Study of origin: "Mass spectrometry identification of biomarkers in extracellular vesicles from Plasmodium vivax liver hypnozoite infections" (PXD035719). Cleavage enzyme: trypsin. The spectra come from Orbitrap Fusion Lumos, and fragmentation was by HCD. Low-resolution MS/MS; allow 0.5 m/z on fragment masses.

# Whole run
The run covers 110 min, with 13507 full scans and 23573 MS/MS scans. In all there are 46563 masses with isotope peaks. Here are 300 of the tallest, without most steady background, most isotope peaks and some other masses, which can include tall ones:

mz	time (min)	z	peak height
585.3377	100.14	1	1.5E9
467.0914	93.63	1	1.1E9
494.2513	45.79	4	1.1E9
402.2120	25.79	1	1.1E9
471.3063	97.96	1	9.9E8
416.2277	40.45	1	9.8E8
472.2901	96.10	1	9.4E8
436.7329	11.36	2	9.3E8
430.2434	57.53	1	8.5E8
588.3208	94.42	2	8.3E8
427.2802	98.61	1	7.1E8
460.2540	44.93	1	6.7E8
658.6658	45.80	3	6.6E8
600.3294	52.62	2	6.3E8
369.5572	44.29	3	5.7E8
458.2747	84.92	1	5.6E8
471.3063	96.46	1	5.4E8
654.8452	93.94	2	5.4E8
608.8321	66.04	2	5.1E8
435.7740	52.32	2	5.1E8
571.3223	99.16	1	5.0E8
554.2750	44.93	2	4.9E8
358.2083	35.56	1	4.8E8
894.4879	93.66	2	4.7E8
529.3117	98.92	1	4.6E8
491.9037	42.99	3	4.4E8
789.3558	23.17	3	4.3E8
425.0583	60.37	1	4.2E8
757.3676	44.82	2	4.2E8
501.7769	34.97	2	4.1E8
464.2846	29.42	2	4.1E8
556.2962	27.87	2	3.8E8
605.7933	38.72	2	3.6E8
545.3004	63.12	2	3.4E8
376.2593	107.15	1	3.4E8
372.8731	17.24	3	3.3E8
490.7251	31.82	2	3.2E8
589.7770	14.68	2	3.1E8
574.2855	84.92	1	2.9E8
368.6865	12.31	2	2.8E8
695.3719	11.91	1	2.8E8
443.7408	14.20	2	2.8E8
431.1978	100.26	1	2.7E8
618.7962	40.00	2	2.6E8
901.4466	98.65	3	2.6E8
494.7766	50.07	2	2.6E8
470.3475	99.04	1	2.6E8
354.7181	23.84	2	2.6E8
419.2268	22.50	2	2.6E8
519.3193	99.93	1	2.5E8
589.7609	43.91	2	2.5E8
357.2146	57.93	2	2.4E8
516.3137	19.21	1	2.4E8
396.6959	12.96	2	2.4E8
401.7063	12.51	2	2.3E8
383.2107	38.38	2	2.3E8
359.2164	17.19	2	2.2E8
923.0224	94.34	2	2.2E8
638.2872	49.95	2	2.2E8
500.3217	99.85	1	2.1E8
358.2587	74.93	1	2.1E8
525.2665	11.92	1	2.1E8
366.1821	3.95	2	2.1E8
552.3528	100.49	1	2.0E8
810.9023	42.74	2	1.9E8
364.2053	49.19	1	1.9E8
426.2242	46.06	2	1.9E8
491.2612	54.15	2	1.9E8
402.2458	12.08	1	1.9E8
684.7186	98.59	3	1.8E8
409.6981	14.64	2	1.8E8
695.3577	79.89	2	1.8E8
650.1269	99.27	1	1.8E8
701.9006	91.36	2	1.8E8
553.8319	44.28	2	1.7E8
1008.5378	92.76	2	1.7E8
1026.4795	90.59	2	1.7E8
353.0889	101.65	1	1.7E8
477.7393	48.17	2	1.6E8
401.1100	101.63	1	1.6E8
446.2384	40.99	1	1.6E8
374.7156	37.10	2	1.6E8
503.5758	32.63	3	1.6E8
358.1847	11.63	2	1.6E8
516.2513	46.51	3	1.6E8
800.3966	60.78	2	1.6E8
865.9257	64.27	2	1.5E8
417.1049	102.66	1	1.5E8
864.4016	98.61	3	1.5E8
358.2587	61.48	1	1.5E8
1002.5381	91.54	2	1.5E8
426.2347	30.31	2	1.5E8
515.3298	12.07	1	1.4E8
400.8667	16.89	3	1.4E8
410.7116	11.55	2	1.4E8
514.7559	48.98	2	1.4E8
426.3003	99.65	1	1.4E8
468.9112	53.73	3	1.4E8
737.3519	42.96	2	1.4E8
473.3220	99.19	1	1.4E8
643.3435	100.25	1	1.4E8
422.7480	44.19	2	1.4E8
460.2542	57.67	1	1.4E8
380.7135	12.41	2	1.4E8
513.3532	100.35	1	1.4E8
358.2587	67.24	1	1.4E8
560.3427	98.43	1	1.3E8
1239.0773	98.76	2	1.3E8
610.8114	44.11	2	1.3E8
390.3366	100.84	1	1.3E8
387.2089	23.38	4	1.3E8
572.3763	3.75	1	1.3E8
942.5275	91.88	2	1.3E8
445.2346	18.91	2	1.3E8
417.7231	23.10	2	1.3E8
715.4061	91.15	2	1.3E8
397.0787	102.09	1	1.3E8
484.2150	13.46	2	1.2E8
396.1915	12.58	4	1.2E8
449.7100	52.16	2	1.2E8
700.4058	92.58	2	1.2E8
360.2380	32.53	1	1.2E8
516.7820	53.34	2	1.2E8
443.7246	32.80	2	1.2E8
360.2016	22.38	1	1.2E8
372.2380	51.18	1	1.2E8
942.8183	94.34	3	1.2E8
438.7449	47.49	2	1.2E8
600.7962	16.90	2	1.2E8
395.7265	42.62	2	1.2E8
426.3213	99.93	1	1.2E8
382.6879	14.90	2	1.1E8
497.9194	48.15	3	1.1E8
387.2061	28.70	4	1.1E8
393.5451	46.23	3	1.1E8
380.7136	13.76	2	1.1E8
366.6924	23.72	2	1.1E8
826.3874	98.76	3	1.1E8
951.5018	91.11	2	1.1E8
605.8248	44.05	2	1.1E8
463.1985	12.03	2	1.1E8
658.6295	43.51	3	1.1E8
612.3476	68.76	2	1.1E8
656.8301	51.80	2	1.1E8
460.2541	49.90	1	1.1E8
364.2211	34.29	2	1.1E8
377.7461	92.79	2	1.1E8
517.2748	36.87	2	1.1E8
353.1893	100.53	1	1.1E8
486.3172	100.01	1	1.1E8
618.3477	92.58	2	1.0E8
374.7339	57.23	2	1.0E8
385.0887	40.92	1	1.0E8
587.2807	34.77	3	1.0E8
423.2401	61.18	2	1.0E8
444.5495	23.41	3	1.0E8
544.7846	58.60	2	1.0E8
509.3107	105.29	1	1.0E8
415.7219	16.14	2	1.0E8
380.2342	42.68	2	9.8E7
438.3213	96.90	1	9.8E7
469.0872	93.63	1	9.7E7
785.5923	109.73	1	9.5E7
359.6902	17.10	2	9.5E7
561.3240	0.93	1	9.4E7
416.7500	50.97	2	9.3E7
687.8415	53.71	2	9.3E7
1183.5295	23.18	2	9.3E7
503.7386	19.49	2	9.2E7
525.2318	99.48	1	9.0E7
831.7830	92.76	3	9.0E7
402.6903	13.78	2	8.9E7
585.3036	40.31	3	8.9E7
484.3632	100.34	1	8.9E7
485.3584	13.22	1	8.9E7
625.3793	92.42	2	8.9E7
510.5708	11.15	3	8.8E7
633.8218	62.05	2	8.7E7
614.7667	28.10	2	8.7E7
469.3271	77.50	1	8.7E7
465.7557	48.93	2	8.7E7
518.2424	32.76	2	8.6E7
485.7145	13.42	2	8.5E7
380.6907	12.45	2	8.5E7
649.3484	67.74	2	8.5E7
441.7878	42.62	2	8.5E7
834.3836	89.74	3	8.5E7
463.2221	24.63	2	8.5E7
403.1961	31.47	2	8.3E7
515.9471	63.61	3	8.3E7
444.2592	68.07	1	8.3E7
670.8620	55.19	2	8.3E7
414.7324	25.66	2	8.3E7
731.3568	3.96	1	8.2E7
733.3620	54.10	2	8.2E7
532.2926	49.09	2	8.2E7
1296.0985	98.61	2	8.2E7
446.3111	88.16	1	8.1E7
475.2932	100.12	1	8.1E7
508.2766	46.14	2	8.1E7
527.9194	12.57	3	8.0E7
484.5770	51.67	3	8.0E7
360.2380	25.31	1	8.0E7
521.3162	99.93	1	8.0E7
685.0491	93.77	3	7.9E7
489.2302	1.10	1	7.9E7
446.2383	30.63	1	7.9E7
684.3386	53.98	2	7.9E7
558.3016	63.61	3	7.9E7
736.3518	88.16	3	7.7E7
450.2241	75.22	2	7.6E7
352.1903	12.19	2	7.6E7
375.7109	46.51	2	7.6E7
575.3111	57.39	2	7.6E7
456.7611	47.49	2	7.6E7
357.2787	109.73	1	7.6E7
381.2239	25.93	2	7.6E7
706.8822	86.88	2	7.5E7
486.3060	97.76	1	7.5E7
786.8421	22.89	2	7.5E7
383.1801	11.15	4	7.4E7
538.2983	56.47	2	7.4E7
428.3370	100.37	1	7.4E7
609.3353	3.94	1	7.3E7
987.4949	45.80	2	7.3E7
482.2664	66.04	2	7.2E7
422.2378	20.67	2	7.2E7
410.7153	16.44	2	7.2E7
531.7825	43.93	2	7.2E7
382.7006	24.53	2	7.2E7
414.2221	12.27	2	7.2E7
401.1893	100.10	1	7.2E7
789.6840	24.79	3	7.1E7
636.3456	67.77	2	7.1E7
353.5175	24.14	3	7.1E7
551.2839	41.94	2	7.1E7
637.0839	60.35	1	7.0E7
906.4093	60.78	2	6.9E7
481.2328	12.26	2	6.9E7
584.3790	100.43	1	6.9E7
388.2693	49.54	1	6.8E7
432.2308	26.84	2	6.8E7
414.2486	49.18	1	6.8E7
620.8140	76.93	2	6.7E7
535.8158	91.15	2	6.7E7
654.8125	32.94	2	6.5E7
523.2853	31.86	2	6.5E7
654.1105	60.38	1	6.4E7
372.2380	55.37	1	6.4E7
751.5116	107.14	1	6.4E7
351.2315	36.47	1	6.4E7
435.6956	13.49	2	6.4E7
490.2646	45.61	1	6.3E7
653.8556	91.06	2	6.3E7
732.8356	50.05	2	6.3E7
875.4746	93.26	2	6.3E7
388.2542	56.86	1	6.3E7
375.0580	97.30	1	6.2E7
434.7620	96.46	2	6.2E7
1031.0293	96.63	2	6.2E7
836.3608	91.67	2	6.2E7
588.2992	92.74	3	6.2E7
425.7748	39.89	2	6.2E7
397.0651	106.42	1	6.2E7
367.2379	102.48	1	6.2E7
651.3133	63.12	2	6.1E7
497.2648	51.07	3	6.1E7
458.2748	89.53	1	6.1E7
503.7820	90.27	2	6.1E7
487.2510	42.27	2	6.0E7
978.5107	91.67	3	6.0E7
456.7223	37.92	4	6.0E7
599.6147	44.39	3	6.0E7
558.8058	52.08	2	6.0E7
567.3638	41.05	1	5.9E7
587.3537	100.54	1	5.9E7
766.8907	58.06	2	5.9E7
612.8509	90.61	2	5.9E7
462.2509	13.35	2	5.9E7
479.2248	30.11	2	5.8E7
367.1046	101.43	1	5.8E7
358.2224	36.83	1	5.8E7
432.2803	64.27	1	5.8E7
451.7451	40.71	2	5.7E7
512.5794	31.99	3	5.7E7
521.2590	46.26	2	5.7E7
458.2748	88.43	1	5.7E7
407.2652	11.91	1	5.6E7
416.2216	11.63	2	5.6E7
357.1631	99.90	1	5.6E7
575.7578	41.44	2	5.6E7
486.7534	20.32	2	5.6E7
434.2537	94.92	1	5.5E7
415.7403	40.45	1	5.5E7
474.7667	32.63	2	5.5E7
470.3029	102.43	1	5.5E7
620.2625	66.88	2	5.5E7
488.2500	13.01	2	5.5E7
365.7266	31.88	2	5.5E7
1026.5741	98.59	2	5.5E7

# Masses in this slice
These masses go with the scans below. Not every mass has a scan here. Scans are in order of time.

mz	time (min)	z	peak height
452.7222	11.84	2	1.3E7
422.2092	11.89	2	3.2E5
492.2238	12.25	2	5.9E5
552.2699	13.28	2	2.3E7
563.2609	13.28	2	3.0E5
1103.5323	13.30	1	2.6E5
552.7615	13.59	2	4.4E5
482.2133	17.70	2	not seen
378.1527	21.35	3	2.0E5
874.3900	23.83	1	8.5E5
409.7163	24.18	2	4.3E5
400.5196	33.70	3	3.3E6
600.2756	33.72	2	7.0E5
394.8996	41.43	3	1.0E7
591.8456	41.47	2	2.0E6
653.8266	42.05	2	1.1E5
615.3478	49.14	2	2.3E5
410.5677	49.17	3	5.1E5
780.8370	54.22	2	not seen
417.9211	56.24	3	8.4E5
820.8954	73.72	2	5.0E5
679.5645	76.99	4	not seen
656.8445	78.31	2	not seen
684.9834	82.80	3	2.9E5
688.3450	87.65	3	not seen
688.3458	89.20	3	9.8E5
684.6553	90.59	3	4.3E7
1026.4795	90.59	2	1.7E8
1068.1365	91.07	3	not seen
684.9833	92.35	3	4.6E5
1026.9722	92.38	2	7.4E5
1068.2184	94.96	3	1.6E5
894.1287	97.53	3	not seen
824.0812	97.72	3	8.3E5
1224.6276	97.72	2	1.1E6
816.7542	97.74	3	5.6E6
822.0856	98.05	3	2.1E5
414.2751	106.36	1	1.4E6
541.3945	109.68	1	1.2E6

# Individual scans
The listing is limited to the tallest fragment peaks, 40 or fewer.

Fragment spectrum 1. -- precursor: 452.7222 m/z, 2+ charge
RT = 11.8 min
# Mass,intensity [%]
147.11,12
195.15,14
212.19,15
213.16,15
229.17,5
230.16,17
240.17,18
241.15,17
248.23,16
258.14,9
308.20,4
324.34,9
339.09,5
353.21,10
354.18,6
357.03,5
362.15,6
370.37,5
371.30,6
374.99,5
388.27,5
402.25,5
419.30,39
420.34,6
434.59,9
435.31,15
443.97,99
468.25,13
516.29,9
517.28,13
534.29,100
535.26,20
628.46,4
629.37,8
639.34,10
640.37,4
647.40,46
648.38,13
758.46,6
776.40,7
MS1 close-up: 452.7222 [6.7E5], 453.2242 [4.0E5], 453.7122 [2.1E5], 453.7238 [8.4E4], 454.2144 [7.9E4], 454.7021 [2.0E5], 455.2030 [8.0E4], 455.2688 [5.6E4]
Proposed peptide: no confident match

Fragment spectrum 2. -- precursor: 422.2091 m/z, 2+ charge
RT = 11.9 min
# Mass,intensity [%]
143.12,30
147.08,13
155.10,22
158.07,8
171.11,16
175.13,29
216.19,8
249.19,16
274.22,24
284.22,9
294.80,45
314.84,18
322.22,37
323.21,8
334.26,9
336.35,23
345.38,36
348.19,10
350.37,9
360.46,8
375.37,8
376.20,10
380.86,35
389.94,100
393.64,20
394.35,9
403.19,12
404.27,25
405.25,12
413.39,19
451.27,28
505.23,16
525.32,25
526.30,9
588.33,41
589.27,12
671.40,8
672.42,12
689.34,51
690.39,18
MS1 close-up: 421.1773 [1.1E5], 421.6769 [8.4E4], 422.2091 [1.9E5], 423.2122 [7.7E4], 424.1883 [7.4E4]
Proposed peptide: GPTHEFR, 99%
Explained peaks: 175.13 (y1 +R) | 322.22 (y2 +F) | 451.27 (y3 +E) | 588.33 (y4 +H) | 294.80 (y4^2+) | 689.34 (y5 +T) | 345.38 (y5^2+) | 155.10 (b2 +GP) | 158.07 (y1-NH3) | 671.40 (y5-H2O) | 413.39 (precursor-H2O^2+) | 589.27 (y4 13C) | 690.39 (y5 13C)

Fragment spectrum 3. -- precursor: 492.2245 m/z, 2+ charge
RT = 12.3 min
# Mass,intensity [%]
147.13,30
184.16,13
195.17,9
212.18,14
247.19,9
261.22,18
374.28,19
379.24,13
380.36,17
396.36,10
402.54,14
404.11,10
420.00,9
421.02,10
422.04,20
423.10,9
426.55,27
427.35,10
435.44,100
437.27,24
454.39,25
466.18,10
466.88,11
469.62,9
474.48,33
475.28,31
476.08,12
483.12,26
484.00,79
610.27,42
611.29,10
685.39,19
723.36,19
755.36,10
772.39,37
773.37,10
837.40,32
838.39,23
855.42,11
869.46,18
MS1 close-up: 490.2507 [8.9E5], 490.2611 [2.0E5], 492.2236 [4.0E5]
Proposed peptide: NPSSSDINK with a sodium ion in place of a proton (+21.982 Da) (unlocalised), 90%
Explained peaks: 147.13 (y1 +K) | 261.22 (y2 +N) | 374.28 (y3 +I) | 685.39 (y6 +SSD[Cation:Na]) | 772.39 (y7 +S) | 869.46 (y8 +P) | 435.44 (y8^2+) | 212.18 (b2 +NP) | 610.27 (b6) | 723.36 (b7 +I) | 837.40 (b8 +N) | 755.36 (y7-NH3) | 195.17 (b2-NH3) | 184.16 (a2) | 611.29 (b6 13C) | 773.37 (y7 13C)

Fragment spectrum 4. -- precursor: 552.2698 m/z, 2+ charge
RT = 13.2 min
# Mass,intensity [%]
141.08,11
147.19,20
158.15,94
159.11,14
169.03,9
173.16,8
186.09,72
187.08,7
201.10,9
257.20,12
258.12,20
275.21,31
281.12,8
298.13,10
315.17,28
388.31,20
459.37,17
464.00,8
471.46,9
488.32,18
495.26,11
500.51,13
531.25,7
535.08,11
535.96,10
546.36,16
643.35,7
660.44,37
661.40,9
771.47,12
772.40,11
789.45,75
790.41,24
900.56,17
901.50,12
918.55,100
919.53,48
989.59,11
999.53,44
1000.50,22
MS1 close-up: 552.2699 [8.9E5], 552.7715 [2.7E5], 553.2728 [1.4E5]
Proposed peptide: NAEENSAIQK, 99%
Explained peaks: 147.19 (y1 +K) | 275.21 (y2 +Q) | 388.31 (y3 +I) | 459.37 (y4 +A) | 546.36 (y5 +S) | 660.44 (y6 +N) | 789.45 (y7 +E) | 918.55 (y8 +E) | 989.59 (y9 +A) | 495.26 (y9^2+) | 186.09 (b2 +NA) | 315.17 (b3 +E) | 257.20 (y2-H2O) | 258.12 (y2-NH3) | 643.35 (y6-NH3) | 771.47 (y7-H2O) | 900.56 (y8-H2O) | 169.03 (b2-NH3) | 298.13 (b3-NH3) | 158.15 (a2) | 661.40 (y6 13C) | 790.41 (y7 13C) | 919.53 (y8 13C)

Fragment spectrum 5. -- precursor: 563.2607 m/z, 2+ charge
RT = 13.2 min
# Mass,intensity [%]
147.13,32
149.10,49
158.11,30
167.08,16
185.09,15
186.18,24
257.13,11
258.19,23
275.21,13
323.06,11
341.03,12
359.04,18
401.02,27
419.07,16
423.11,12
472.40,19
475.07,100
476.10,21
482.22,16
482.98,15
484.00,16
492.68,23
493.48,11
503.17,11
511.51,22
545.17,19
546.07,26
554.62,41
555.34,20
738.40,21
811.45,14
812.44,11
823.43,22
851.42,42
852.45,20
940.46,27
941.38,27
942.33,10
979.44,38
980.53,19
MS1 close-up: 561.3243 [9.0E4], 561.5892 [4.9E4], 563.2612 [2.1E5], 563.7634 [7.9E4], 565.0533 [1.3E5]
Compared with scan 4, this peptide measures about 21.98 Da heavier. Shared peaks include scan 4's b2, y1 and y2. Shifted by that mass: that scan's y7 to 811.45, y8 to 940.46.
Proposed peptide: NAEENSAIQK + a sodium ion in place of a proton (+21.982 Da) (site open), 90%
Explained peaks: 147.13 (y1 +K) | 275.21 (y2 +Q) | 811.45 (y7) | 940.46 (y8 +E) | 186.18 (b2 +NA) | 738.40 (b7) | 851.42 (b8 +I) | 979.44 (b9 +Q) | 257.13 (y2-H2O) | 258.19 (y2-NH3) | 158.11 (a2) | 554.62 (precursor-H2O^2+) | 852.45 (b8 13C) | 980.53 (b9 13C)

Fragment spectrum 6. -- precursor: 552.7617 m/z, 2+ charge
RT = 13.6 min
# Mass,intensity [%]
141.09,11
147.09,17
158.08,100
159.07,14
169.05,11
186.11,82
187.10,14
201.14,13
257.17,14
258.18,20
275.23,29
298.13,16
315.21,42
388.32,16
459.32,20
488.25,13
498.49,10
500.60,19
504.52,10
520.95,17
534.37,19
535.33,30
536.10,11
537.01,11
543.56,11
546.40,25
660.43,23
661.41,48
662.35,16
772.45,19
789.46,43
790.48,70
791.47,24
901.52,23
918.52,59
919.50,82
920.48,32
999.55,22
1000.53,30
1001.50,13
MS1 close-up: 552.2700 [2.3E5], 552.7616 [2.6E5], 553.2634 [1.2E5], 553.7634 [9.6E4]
Compared with scan 4, this peptide measures about 0.98 Da heavier. The peaks in common include scan 4's b2, b3, y1, y2, y3, y4 and y5.
Proposed peptide: NAEEN[Deamidated]SAIQK, 98%
Explained peaks: 147.09 (y1 +K) | 275.23 (y2 +Q) | 388.32 (y3 +I) | 459.32 (y4 +A) | 546.40 (y5 +S) | 661.41 (y6 +N[Deamidated]) | 790.48 (y7 +E) | 919.50 (y8 +E) | 186.11 (b2 +NA) | 315.21 (b3 +E) | 257.17 (y2-H2O) | 258.18 (y2-NH3) | 772.45 (y7-H2O) | 901.52 (y8-H2O) | 169.05 (b2-NH3) | 298.13 (b3-NH3) | 158.08 (a2) | 662.35 (y6 13C) | 791.47 (y7 13C) | 920.48 (y8 13C)

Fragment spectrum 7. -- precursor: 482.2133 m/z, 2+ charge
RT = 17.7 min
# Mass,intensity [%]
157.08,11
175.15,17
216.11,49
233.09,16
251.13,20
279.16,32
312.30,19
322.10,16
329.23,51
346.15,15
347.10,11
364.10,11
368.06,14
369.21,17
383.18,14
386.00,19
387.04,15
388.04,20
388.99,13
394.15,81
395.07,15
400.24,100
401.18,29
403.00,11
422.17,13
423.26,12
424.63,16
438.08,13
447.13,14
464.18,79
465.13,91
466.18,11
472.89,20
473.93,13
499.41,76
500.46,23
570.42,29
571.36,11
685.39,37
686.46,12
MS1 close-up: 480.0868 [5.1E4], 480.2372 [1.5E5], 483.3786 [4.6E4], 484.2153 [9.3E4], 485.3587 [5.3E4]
Proposed peptide: M[Dioxidation]DDAVAPGR, 90%
Explained peaks: 175.15 (y1 +R) | 329.23 (y3 +PG) | 400.24 (y4 +A) | 499.41 (y5 +V) | 570.42 (y6 +A) | 685.39 (y7 +D) | 279.16 (b2 +M[Dioxidation]D) | 394.15 (b3 +D) | 465.13 (b4 +A) | 447.13 (b4-H2O) | 251.13 (a2) | 395.07 (b3 13C) | 401.18 (y4 13C) | 466.18 (b4 13C) | 500.46 (y5 13C) | 571.36 (y6 13C) | 686.46 (y7 13C)

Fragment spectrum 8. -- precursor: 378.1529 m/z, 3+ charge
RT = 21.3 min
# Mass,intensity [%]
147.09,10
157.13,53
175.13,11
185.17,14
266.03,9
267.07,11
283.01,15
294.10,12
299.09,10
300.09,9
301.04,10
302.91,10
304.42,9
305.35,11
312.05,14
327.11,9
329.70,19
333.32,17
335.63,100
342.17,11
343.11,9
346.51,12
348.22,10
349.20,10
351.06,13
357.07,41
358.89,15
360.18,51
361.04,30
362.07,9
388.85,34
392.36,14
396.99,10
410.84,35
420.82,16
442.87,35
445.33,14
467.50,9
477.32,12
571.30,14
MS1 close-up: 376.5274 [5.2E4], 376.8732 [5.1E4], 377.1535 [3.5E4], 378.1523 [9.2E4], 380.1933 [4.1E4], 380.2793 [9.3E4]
Proposed peptide: unknown

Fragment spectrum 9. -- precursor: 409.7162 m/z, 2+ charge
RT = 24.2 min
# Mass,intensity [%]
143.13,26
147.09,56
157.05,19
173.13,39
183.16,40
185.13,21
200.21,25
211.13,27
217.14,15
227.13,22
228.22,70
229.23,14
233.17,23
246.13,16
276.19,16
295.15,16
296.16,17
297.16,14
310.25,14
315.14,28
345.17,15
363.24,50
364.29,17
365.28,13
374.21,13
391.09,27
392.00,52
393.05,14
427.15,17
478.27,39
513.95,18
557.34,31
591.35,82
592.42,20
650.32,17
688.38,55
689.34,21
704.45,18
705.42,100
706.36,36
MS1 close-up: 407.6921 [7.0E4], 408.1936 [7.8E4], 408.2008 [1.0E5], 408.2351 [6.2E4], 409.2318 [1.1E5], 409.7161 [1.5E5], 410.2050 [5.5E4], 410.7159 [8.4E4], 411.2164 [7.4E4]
Proposed peptide: LNLDSEK, 98%
Explained peaks: 147.09 (y1 +K) | 276.19 (y2 +E) | 363.24 (y3 +S) | 478.27 (y4 +D) | 591.35 (y5 +L) | 296.16 (y5^2+) | 705.42 (y6 +N) | 228.22 (b2 +LN) | 211.13 (b2-NH3) | 200.21 (a2) | 364.29 (y3 13C) | 592.42 (y5 13C) | 706.36 (y6 13C)

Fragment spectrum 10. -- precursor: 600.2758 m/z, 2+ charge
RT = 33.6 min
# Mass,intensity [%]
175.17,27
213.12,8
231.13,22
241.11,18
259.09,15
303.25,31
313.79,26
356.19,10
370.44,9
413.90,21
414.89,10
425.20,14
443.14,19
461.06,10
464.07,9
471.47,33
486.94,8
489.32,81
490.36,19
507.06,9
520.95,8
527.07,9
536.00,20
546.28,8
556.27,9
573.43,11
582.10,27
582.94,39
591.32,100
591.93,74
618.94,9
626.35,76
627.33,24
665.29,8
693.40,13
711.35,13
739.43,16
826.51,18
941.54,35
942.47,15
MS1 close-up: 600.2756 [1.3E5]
Proposed peptide: EEDSLHWQR, 99%
Explained peaks: 175.17 (y1 +R) | 303.25 (y2 +Q) | 489.32 (y3 +W) | 626.35 (y4 +H) | 313.79 (y4^2+) | 739.43 (y5 +L) | 370.44 (y5^2+) | 826.51 (y6 +S) | 413.90 (y6^2+) | 941.54 (y7 +D) | 471.47 (y7^2+) | 536.00 (y8^2+ +E) | 259.09 (b2 +EE) | 461.06 (b4 +DS) | 711.35 (b6 +LH) | 241.11 (b2-H2O) | 356.19 (b3-H2O) | 443.14 (b4-H2O) | 556.27 (b5-H2O) | 693.40 (b6-H2O) | 231.13 (a2) | 546.28 (a5) | 591.32 (precursor-H2O^2+) | 490.36 (y3 13C) | 627.33 (y4 13C) | 942.47 (y7 13C)

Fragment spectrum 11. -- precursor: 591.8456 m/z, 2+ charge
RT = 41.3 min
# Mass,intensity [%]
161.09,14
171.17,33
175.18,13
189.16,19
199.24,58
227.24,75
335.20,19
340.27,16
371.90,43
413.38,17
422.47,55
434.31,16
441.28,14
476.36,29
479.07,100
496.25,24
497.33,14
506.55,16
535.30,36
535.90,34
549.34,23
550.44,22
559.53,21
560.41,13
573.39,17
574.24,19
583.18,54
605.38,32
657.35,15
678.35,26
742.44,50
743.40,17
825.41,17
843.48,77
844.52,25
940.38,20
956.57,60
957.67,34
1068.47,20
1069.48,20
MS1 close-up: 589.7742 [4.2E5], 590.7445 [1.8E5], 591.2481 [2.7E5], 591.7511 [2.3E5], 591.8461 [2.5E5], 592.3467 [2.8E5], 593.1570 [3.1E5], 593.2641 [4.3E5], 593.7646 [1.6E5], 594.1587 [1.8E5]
Proposed peptide: LLLTHETSIR, 99%
Explained peaks: 175.18 (y1 +R) | 476.36 (y4 +TSI) | 605.38 (y5 +E) | 742.44 (y6 +H) | 371.90 (y6^2+) | 843.48 (y7 +T) | 422.47 (y7^2+) | 956.57 (y8 +L) | 479.07 (y8^2+) | 535.30 (y9^2+ +L) | 227.24 (b2 +LL) | 340.27 (b3 +L) | 441.28 (b4 +T) | 825.41 (y7-H2O) | 199.24 (a2) | 413.38 (a4) | 583.18 (precursor-H2O^2+) | 743.40 (y6 13C) | 844.52 (y7 13C) | 957.67 (y8 13C)

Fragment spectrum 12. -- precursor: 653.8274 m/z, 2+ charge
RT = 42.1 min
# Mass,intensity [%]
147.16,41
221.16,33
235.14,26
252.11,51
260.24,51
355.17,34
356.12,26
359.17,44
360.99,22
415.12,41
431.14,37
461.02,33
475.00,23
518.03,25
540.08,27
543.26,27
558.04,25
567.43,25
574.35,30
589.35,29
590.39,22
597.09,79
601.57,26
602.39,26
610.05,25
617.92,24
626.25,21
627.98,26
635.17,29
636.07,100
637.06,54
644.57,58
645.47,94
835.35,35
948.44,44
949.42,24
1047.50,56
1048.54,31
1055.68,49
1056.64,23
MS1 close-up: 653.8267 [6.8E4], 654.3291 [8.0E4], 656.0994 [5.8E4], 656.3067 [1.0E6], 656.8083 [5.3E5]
Proposed peptide: NHM[Dioxidation]QYEIVIK, 90%
Explained peaks: 147.16 (y1 +K) | 260.24 (y2 +I) | 359.17 (y3 +V) | 601.57 (y5 +EI) | 1055.68 (y8 +M[Dioxidation]QY) | 597.09 (y9^2+ +H) | 252.11 (b2 +NH) | 415.12 (b3 +M[Dioxidation]) | 543.26 (b4 +Q) | 835.35 (b6 +YE) | 948.44 (b7 +I) | 475.00 (b7^2+) | 1047.50 (b8 +V) | 235.14 (b2-NH3) | 644.57 (precursor-H2O^2+) | 949.42 (b7 13C) | 1048.54 (b8 13C) | 1056.64 (y8 13C)

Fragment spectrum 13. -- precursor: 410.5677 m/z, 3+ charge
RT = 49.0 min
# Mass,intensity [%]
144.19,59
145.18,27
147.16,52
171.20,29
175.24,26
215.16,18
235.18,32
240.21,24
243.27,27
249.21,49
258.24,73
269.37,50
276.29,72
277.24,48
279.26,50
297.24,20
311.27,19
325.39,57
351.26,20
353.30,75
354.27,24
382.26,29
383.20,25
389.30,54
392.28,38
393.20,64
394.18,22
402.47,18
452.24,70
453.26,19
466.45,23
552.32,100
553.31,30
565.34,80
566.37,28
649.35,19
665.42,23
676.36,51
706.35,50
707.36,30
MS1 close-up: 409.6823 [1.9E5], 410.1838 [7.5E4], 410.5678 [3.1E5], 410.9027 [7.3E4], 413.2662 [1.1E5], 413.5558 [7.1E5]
Proposed peptide: TNHVLIYIEK, 99%
Explained peaks: 147.16 (y1 +K) | 276.29 (y2 +E) | 389.30 (y3 +I) | 552.32 (y4 +Y) | 665.42 (y5 +I) | 353.30 (b3 +TNH) | 452.24 (b4 +V) | 354.27 (b3 13C) | 453.26 (b4 13C) | 553.31 (y4 13C)

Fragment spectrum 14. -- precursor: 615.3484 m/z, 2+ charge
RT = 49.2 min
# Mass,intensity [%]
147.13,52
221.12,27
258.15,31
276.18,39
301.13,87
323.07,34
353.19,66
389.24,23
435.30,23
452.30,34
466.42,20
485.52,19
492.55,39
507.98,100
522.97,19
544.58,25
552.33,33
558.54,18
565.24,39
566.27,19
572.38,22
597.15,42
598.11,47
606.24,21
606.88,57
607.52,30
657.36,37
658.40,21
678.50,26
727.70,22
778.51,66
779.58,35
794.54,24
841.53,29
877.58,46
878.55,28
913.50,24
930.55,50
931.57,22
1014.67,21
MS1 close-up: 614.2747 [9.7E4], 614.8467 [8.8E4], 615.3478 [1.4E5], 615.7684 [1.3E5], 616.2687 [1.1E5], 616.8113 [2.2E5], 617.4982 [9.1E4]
The same neutral mass as scan 13, at another charge and at about the same time. Shared peaks include that scan's b3, b4, y1, y2, y3 and y4.
Proposed peptide: TNHVLIYIEK, 99%
Explained peaks: 147.13 (y1 +K) | 276.18 (y2 +E) | 389.24 (y3 +I) | 552.33 (y4 +Y) | 778.51 (y6 +LI) | 877.58 (y7 +V) | 1014.67 (y8 +H) | 507.98 (y8^2+) | 353.19 (b3 +TNH) | 452.30 (b4 +V) | 678.50 (b6 +LI) | 841.53 (b7 +Y) | 435.30 (b4-NH3) | 565.24 (b5 or y9^2+) | 606.24 (precursor-H2O^2+) | 779.58 (y6 13C) | 878.55 (y7 13C)

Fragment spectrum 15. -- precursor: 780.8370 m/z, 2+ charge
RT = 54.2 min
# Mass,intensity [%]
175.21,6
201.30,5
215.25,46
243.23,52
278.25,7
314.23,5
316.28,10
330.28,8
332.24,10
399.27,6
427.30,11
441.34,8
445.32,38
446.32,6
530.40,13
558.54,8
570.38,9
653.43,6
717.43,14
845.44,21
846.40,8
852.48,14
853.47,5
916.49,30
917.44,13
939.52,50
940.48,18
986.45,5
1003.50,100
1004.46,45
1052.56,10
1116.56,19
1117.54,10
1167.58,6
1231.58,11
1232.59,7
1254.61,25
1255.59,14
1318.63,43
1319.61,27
Proposed peptide: LESDISAQM[+15.9949]EYCR, 90%
Explained peaks: 175.21 (y1 +R) | 278.25 (y2 +C) | 441.34 (y3 +Y) | 570.38 (y4 +E) | 717.43 (y5 +M[+15.9949]) | 845.44 (y6 +Q) | 916.49 (y7 +A) | 1003.50 (y8 +S) | 1116.56 (y9 +I) | 1231.58 (y10 +D) | 1318.63 (y11 +S) | 243.23 (b2 +LE) | 330.28 (b3 +S) | 445.32 (b4 +D) | 986.45 (y8-NH3) | 427.30 (b4-H2O) | 215.25 (a2) | 530.40 (a5) | 558.54 (b5 or y9^2+) | 446.32 (b4 13C) | 846.40 (y6 13C) | 917.44 (y7 13C) | 1004.46 (y8 13C) | 1117.54 (y9 13C) | 1232.59 (y10 13C) | 1319.61 (y11 13C)

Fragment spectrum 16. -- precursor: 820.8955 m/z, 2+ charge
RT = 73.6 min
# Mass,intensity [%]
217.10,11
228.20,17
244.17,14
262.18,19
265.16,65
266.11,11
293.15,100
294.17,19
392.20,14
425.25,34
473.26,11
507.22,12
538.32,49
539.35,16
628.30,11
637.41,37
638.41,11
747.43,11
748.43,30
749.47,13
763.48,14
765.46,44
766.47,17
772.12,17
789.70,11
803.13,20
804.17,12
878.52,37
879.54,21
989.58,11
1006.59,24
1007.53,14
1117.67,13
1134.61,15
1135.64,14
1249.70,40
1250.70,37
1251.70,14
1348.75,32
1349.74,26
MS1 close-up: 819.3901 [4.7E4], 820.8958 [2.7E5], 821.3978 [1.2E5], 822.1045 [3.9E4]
Proposed peptide: YEVDQQIQVLM[Dioxidation]DK, 90%
Explained peaks: 262.18 (y2 +DK) | 425.25 (y3 +M[Dioxidation]) | 538.32 (y4 +L) | 637.41 (y5 +V) | 765.46 (y6 +Q) | 878.52 (y7 +I) | 1006.59 (y8 +Q) | 1134.61 (y9 +Q) | 1249.70 (y10 +D) | 1348.75 (y11 +V) | 293.15 (b2 +YE) | 392.20 (b3 +V) | 507.22 (b4 +D) | 763.48 (b6 +QQ) | 244.17 (y2-H2O) | 747.43 (y6-H2O) | 748.43 (y6-NH3) | 989.58 (y8-NH3) | 1117.67 (y9-NH3) | 265.16 (a2) | 539.35 (y4 13C) | 638.41 (y5 13C) | 749.47 (y6-NH3 13C) | 766.47 (y6 13C) | 879.54 (y7 13C) | 1007.53 (y8 13C) | 1250.70 (y10 13C) | 1349.74 (y11 13C)

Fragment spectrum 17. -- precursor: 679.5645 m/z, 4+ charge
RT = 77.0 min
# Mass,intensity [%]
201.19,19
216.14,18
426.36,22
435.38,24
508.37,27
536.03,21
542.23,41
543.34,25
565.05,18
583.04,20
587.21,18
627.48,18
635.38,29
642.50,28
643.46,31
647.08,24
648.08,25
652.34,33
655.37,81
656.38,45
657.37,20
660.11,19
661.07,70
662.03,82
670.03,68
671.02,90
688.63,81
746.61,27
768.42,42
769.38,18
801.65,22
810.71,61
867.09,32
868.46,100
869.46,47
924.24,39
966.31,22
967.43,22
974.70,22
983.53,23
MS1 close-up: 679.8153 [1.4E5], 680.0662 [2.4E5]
Proposed peptide: HSDSDILTNIEDPSSHVPEFSSSSK, 90%
Explained peaks: 642.50 (y6) | 868.46 (y8 +PE) | 967.43 (y9 +V) | 688.63 (y13^2+) | 810.71 (y15^2+ +ED) | 867.09 (y16^2+ +I) | 924.24 (y17^2+ +N) | 974.70 (y18^2+ +T) | 542.23 (b5) | 655.37 (b6 +I) | 768.42 (b7 +L) | 435.38 (b8^2+ +T) | 983.53 (b9 +N) | 671.02 (b12^2+ +IED) | 216.14 (y2-H2O) | 801.65 (y15-H2O^2+) | 662.03 (b12-H2O^2+) | 656.38 (b6 13C) | 769.38 (b7 13C)

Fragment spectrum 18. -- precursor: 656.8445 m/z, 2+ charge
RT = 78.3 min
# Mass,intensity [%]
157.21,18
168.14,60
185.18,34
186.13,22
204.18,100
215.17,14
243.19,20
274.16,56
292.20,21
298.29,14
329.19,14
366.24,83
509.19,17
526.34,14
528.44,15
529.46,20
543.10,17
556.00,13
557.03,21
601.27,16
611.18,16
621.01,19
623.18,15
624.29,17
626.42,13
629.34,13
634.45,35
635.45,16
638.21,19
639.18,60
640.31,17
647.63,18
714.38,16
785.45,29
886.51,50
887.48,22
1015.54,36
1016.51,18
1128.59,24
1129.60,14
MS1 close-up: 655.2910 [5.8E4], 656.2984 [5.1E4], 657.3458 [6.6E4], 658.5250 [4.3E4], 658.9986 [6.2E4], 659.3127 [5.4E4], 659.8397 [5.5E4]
Proposed peptide: LALETALM[Dioxidation]YGAK, 85%
Explained peaks: 601.27 (y5) | 714.38 (y6 +L) | 785.45 (y7 +A) | 886.51 (y8 +T) | 1015.54 (y9 +E) | 1128.59 (y10 +L) | 185.18 (b2 +LA) | 298.29 (b3 +L) | 528.44 (b5 +ET) | 556.00 (y10-H2O^2+) | 157.21 (a2) | 887.48 (y8 13C) | 1016.51 (y9 13C) | 1129.60 (y10 13C)

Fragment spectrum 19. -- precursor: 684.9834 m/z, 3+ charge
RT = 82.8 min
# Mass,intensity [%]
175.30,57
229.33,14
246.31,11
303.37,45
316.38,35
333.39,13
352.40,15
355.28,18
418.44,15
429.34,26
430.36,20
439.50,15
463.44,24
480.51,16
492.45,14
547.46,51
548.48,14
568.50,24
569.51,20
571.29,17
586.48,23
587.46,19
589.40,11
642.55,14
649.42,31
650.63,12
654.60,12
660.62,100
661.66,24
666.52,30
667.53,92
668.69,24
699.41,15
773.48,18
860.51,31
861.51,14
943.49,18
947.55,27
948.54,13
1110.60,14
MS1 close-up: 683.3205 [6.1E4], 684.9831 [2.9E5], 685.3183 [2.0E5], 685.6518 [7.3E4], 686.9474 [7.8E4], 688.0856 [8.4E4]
Proposed peptide: ENENVIN[Deamidated]EYSSILEDQR, 65%; else ENEN[Deamidated]VINEYSSILEDQR, 20%; else EN[Deamidated]ENVINEYSSILEDQR, 10%
Explained peaks (top candidate): 175.30 (y1 +R) | 303.37 (y2 +Q) | 418.44 (y3 +D) | 547.46 (y4 +E) | 660.62 (y5 +L) | 773.48 (y6 +I) | 860.51 (y7 +S) | 947.55 (y8 +S) | 1110.60 (y9 +Y) | 586.48 (b5) | 699.41 (b6 +I) | 943.49 (b8 +N[Deamidated]E) | 642.55 (y5-H2O) | 355.28 (b3-H2O) | 568.50 (b5-H2O) | 463.44 (b8-H2O^2+) | 548.48 (y4 13C) | 661.66 (y5 13C) | 861.51 (y7 13C) | 948.54 (y8 13C)

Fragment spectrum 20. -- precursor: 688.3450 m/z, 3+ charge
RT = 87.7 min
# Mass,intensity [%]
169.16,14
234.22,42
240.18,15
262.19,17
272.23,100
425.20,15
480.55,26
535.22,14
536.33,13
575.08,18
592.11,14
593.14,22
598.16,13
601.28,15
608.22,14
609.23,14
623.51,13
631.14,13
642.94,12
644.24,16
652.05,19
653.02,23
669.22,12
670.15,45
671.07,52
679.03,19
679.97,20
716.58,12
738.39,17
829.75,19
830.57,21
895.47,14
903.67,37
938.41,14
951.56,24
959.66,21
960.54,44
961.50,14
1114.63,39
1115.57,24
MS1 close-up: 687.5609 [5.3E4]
Proposed peptide: GSIFNLGSHVLSLEQGNM[Dioxidation]K, 40%
Explained peaks: 609.23 (y5) | 738.39 (y6 +E) | 938.41 (y8 +SL) | 644.24 (y11^2+ +HVL) | 716.58 (y13^2+ +GS) | 829.75 (y15^2+ +NL) | 903.67 (y16^2+ +F) | 679.03 (y12-H2O^2+) | 240.18 (b3-H2O)

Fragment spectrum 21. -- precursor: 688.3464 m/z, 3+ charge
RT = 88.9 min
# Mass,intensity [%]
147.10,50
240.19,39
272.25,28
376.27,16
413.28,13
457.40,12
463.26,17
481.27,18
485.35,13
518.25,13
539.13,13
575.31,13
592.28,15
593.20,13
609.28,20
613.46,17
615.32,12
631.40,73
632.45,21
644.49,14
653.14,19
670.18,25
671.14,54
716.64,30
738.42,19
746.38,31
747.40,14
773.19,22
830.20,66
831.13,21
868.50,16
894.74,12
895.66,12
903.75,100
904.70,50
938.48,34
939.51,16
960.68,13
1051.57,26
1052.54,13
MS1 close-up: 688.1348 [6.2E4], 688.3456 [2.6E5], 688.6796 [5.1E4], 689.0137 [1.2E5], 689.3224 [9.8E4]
Proposed peptide: GSIFNLGSHVLSLEQGNM[Dioxidation]K, 85%
Explained peaks: 147.10 (y1 +K) | 481.27 (y4 +GNM[Dioxidation]) | 609.28 (y5 +Q) | 738.42 (y6 +E) | 938.48 (y8 +SL) | 1051.57 (y9 +L) | 644.49 (y11^2+ +HV) | 716.64 (y13^2+ +GS) | 773.19 (y14^2+ +L) | 830.20 (y15^2+ +N) | 903.75 (y16^2+ +F) | 457.40 (b9^2+) | 463.26 (y4-H2O) | 592.28 (y5-NH3) | 240.19 (b3-H2O) | 615.32 (b6-NH3) | 868.50 (b17-H2O^2+) | 939.51 (y8 13C) | 1052.54 (y9 13C)

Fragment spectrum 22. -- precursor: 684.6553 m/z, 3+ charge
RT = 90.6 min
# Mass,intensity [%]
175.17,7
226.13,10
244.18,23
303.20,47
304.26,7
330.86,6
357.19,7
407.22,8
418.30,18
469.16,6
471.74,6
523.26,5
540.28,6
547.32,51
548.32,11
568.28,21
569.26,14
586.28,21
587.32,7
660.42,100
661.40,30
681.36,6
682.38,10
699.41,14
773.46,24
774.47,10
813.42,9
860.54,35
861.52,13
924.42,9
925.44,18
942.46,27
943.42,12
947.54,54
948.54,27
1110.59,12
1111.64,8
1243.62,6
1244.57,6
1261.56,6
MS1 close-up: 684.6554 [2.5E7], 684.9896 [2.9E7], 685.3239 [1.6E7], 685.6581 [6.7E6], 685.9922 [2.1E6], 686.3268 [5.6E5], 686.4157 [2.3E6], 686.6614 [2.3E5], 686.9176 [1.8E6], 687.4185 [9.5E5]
Proposed peptide: ENENVINEYSSILEDQR, 99%
Explained peaks: 175.17 (y1 +R) | 303.20 (y2 +Q) | 418.30 (y3 +D) | 547.32 (y4 +E) | 660.42 (y5 +L) | 330.86 (y5^2+) | 773.46 (y6 +I) | 860.54 (y7 +S) | 947.54 (y8 +S) | 1110.59 (y9 +Y) | 244.18 (b2 +EN) | 586.28 (b5 +ENV) | 699.41 (b6 +I) | 813.42 (b7 +N) | 407.22 (b7^2+) | 942.46 (b8 +E) | 471.74 (b8^2+) | 226.13 (b2-H2O) | 469.16 (b4-H2O) | 568.28 (b5-H2O) | 681.36 (b6-H2O) | 682.38 (b6-NH3) | 924.42 (b8-H2O) | 925.44 (b8-NH3) | 1261.56 (b11-H2O) | 548.32 (y4 13C) | 587.32 (b5 13C) | 661.40 (y5 13C) | 774.47 (y6 13C) | 861.52 (y7 13C) | 943.42 (b8 13C) | 948.54 (y8 13C) | 1111.64 (y9 13C)

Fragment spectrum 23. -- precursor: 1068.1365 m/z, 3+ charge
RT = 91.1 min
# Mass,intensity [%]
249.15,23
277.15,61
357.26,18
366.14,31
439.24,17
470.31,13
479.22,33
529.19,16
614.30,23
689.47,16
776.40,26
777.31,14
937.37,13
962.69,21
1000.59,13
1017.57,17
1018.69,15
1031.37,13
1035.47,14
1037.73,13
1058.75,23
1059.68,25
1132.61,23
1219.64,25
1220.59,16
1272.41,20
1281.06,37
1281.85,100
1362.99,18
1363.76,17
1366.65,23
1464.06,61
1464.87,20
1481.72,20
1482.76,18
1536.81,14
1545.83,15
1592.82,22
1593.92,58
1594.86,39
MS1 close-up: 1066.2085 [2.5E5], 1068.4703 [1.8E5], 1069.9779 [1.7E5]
Proposed peptide: IM[Dioxidation]SDYPQQFHSNLQDFSDQLSSYYEK, 90%
Explained peaks: 439.24 (y3 +YEK) | 689.47 (y5 +SY) | 776.40 (y6 +S) | 1017.57 (y8 +QL) | 1132.61 (y9 +D) | 1219.64 (y10 +S) | 1481.72 (y12 +DF) | 962.69 (y16^2+) | 1031.37 (y17^2+ +H) | 1281.06 (y21^2+) | 1362.99 (y22^2+ +Y) | 277.15 (b2 +IM[Dioxidation]) | 479.22 (b4 +SD) | 1593.92 (b13) | 1000.59 (y8-NH3) | 249.15 (a2) | 614.30 (a5) | 1366.65 (y11 or b11) | 1464.06 (b24^2+ or y24^2+) | 777.31 (y6 13C) | 1220.59 (y10 13C) | 1482.76 (y12 13C) | 1594.86 (b13 13C)

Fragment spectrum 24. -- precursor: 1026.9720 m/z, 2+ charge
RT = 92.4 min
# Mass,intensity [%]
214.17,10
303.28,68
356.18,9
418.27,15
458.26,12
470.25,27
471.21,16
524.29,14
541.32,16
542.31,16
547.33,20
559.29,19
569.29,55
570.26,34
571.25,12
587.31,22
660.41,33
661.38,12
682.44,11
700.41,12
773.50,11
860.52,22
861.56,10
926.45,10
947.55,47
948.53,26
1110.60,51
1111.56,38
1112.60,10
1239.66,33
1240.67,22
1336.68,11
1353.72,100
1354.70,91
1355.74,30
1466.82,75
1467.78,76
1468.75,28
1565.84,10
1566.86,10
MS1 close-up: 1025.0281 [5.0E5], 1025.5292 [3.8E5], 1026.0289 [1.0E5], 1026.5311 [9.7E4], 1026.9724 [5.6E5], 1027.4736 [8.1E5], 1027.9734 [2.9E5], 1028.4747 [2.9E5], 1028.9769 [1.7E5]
Relative to scan 22, this peptide measures about 0.99 Da heavier. The peaks in common include that scan's y2, y3, y4, y5, y6, y7, y8 and y9.
Proposed peptide: EN[Deamidated]ENVINEYSSILEDQR, 90%; else ENEN[Deamidated]VINEYSSILEDQR, 5%
Explained peaks (top candidate): 303.28 (y2 +QR) | 418.27 (y3 +D) | 547.33 (y4 +E) | 660.41 (y5 +L) | 773.50 (y6 +I) | 860.52 (y7 +S) | 947.55 (y8 +S) | 1110.60 (y9 +Y) | 1239.66 (y10 +E) | 1353.72 (y11 +N) | 1466.82 (y12 +I) | 1565.84 (y13 +V) | 587.31 (b5) | 700.41 (b6 +I) | 1336.68 (y11-NH3) | 356.18 (b3-H2O) | 470.25 (b4-H2O) | 569.29 (b5-H2O) | 682.44 (b6-H2O) | 926.45 (b8-NH3) | 559.29 (a5) | 661.38 (y5 13C) | 861.56 (y7 13C) | 948.53 (y8 13C) | 1111.56 (y9 13C) | 1240.67 (y10 13C) | 1354.70 (y11 13C) | 1467.78 (y12 13C) | 1566.86 (y13 13C)

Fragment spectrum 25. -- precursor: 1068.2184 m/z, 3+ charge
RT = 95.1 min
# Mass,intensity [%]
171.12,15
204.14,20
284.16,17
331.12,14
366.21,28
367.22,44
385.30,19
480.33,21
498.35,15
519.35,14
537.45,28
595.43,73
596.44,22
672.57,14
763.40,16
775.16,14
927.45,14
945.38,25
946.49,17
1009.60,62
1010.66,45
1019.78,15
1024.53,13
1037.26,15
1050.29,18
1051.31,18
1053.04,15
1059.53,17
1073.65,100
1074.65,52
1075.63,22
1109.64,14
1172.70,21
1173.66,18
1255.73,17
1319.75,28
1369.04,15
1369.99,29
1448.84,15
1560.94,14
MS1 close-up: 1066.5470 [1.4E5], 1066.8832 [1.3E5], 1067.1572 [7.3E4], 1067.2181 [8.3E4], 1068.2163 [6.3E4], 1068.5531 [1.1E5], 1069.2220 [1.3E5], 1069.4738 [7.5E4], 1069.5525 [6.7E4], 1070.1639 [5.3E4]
Proposed peptide: AVLTIDETGTEAAAVTVLQM[Dioxidation]VPM[Oxidation]SMPPILR, 15%; else AVLTIDETGTEAAAVTVLQM[Dioxidation]VPMSM[Oxidation]PPILR, 10%; else AVLTIDETGTEAAAVTVLQMVPM[Dioxidation]SM[Oxidation]PPILR, 10%
Explained peaks (top candidate): 595.43 (y5) | 1319.75 (y11) | 1560.94 (y13 +LQ) | 1037.26 (y19^2+) | 171.12 (b2 +AV) | 284.16 (b3 +L) | 385.30 (b4 +T) | 672.57 (b14^2+) | 1073.65 (b21^2+) | 367.22 (b4-H2O) | 763.40 (b16-H2O^2+) | 480.33 (b5-H2O or y4-H2O) | 498.35 (y4 or b5) | 596.44 (y5 13C)

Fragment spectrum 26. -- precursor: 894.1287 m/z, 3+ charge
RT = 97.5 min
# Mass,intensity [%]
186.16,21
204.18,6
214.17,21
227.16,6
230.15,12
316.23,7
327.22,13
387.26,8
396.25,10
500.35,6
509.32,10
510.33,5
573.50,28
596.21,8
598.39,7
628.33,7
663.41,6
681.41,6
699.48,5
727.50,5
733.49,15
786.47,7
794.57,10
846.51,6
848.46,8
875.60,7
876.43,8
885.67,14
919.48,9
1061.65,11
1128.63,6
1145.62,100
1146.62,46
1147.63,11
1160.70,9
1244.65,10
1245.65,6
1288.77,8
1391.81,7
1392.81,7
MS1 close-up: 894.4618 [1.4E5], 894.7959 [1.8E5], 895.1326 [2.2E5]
Proposed peptide: NVLSIATITFTQFVPEATEEEVNK, 90%
Explained peaks: 848.46 (y7) | 919.48 (y8 +A) | 1145.62 (y10 +PE) | 573.50 (y10^2+) | 1244.65 (y11 +V) | 1391.81 (y12 +F) | 214.17 (b2 +NV) | 327.22 (b3 +L) | 598.39 (b6 +SIA) | 699.48 (b7 +T) | 1128.63 (y10-NH3) | 875.60 (y15-H2O^2+) | 396.25 (b4-H2O) | 509.32 (b5-H2O) | 681.41 (b7-H2O) | 794.57 (b8-H2O) | 186.16 (a2) | 885.67 (a9) | 1146.62 (y10 13C) | 1245.65 (y11 13C) | 1392.81 (y12 13C)

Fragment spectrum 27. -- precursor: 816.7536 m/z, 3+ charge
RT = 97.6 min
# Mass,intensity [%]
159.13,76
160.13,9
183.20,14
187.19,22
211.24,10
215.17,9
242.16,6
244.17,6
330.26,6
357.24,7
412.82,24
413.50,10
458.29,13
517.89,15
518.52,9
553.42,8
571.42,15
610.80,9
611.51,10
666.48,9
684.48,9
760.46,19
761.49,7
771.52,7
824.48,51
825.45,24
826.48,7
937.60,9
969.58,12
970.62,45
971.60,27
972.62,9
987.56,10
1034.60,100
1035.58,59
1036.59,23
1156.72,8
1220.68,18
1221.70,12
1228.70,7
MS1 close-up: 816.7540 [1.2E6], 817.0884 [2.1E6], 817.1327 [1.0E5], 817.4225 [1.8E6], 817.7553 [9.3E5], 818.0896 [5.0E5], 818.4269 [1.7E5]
Proposed peptide: TIDQILSSELQWPLPEM[Oxidation]YLR, 99%
Explained peaks: 824.48 (y6) | 412.82 (y6^2+) | 937.60 (y7 +L) | 1034.60 (y8 +P) | 517.89 (y8^2+) | 1220.68 (y9 +W) | 610.80 (y9^2+) | 215.17 (b2 +TI) | 330.26 (b3 +D) | 458.29 (b4 +Q) | 571.42 (b5 +I) | 684.48 (b6 +L) | 771.52 (b7 +S) | 987.56 (b9 +SE) | 1228.70 (b11 +LQ) | 553.42 (b5-H2O) | 666.48 (b6-H2O) | 969.58 (b9-H2O) | 970.62 (b9-NH3) | 187.19 (a2) | 159.13 (W immonium) | 825.45 (y6 13C) | 971.60 (b9-NH3 13C) | 1035.58 (y8 13C) | 1221.70 (y9 13C)

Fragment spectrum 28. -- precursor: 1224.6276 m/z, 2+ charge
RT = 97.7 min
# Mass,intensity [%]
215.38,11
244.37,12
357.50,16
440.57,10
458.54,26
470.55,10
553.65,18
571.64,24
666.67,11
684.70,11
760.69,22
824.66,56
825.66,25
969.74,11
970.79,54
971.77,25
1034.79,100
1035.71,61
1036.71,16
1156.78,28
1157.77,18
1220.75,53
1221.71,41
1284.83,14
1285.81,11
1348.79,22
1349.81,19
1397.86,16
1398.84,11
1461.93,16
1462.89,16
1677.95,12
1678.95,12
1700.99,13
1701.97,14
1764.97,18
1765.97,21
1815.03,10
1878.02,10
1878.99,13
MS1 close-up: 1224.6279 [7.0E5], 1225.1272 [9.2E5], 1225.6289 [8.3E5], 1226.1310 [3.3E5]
Same neutral mass as scan 27, in a different charge state and at about the same time. The peaks in common include scan 27's b2, b4, b5, b6, y6, y8 and y9.
Proposed peptide: TIDQILSSELQWPLPEM[Oxidation]YLR, 99%
Explained peaks: 824.66 (y6) | 1034.79 (y8 +PL) | 1220.75 (y9 +W) | 1348.79 (y10 +Q) | 1461.93 (y11 +L) | 1677.95 (y13 +SE) | 1764.97 (y14 +S) | 1878.02 (y15 +L) | 215.38 (b2 +TI) | 458.54 (b4 +DQ) | 571.64 (b5 +I) | 684.70 (b6 +L) | 440.57 (b4-H2O) | 553.65 (b5-H2O) | 666.67 (b6-H2O) | 969.74 (b9-H2O) | 970.79 (b9-NH3) | 1397.86 (b12-NH3) | 825.66 (y6 13C) | 971.77 (b9-NH3 13C) | 1035.71 (y8 13C) | 1221.71 (y9 13C) | 1349.81 (y10 13C) | 1398.84 (b12-NH3 13C) | 1462.89 (y11 13C) | 1678.95 (y13 13C) | 1765.97 (y14 13C) | 1878.99 (y15 13C)

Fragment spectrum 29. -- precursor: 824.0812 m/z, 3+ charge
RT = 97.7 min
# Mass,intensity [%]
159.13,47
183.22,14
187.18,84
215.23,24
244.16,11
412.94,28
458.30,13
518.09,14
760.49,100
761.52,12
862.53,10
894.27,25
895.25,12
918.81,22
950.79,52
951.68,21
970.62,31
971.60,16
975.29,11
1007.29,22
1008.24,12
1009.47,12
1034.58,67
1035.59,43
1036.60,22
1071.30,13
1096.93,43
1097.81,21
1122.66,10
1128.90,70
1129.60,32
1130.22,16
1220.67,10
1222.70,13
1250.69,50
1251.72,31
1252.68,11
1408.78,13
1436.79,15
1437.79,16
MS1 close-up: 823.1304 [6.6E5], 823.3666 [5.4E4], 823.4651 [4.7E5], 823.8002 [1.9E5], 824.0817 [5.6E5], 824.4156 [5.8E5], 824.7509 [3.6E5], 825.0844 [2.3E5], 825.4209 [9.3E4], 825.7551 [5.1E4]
Relative to scan 28, the neutral mass is about 21.98 Da heavier. Shared peaks include that scan's b2, b4, y8 and y9.
Proposed peptide: TIDQILSSELQWPLPEM[Oxidation]YLR with a sodium ion in place of a proton (+21.982 Da); the site is not settled, 85%
Explained peaks: 412.94 (y6^2+) | 1034.58 (y8 +PL) | 518.09 (y8^2+) | 1220.67 (y9 +W) | 894.27 (y14^2+) | 950.79 (y15^2+ +L) | 1007.29 (y16^2+ +I) | 1071.30 (y17^2+ +Q) | 1128.90 (y18^2+ +D) | 215.23 (b2 +TI) | 458.30 (b4 +DQ) | 1009.47 (b9) | 1122.66 (b10 +L) | 1250.69 (b11 +Q) | 1436.79 (b12 +W) | 187.18 (a2) | 159.13 (W immonium) | 1035.59 (y8 13C) | 1251.72 (b11 13C) | 1437.79 (b12 13C)

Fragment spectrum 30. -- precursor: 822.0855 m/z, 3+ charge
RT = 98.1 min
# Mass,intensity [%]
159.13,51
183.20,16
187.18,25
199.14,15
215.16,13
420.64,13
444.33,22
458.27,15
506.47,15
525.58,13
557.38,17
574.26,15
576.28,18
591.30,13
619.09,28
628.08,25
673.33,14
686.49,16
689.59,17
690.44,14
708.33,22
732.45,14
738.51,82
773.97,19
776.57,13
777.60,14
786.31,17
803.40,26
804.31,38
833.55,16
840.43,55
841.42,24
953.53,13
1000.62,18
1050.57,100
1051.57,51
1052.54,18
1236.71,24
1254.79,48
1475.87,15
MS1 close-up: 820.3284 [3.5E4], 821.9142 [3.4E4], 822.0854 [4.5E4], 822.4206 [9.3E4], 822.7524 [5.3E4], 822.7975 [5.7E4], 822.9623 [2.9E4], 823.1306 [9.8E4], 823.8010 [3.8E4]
Proposed peptide: TIDQILSSELQWPLPEM[Dioxidation]YLR, 40%
Explained peaks: 840.43 (y6) | 420.64 (y6^2+) | 953.53 (y7 +L) | 1050.57 (y8 +P) | 1236.71 (y9 +W) | 619.09 (y9^2+) | 804.31 (y12^2+ +ELQ) | 215.16 (b2 +TI) | 458.27 (b4 +DQ) | 708.33 (b12^2+) | 187.18 (a2) | 159.13 (W immonium) | 841.42 (y6 13C) | 1051.57 (y8 13C)

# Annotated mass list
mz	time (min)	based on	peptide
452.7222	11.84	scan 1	unassigned
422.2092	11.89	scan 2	GPTHEFR
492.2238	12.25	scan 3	NPSSSDINK and a sodium ion in place of a proton (+21.982 Da), position not fixed by the fragments
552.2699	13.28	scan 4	NAEENSAIQK
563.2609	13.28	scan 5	NAEENSAIQK plus a sodium ion in place of a proton (+21.982 Da), site not determined
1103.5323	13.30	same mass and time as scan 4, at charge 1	NAEENSAIQK
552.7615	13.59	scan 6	NAEEN[Deamidated]SAIQK
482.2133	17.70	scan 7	M[Dioxidation]DDAVAPGR
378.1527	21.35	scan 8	unassigned
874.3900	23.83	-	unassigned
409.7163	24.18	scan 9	LNLDSEK
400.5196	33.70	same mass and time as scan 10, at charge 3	EEDSLHWQR
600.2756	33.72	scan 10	EEDSLHWQR
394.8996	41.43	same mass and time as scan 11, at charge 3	LLLTHETSIR
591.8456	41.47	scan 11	LLLTHETSIR
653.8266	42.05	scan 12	NHM[Dioxidation]QYEIVIK
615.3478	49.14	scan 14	TNHVLIYIEK
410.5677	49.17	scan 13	TNHVLIYIEK
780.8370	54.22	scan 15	LESDISAQM[+15.9949]EYCR
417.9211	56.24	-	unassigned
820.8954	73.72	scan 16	YEVDQQIQVLM[Dioxidation]DK
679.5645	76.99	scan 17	HSDSDILTNIEDPSSHVPEFSSSSK
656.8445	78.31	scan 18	LALETALM[Dioxidation]YGAK
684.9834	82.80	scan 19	ENENVIN[Deamidated]EYSSILEDQR (site uncertain)
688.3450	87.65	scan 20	GSIFNLGSHVLSLEQGNM[Dioxidation]K (only a guess)
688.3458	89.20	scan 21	GSIFNLGSHVLSLEQGNM[Dioxidation]K
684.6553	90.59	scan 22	ENENVINEYSSILEDQR
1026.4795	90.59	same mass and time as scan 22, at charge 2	ENENVINEYSSILEDQR
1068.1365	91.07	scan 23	IM[Dioxidation]SDYPQQFHSNLQDFSDQLSSYYEK
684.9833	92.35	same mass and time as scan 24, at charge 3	EN[Deamidated]ENVINEYSSILEDQR (site uncertain)
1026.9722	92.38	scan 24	EN[Deamidated]ENVINEYSSILEDQR (site uncertain)
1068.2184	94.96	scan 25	AVLTIDETGTEAAAVTVLQM[Dioxidation]VPM[Oxidation]SMPPILR (only a guess)
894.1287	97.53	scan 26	NVLSIATITFTQFVPEATEEEVNK
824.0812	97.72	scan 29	TIDQILSSELQWPLPEM[Oxidation]YLR + a sodium ion in place of a proton (+21.982 Da) (site open)
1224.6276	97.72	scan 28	TIDQILSSELQWPLPEM[Oxidation]YLR
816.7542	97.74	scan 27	TIDQILSSELQWPLPEM[Oxidation]YLR
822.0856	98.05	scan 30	TIDQILSSELQWPLPEM[Dioxidation]YLR (only a guess)
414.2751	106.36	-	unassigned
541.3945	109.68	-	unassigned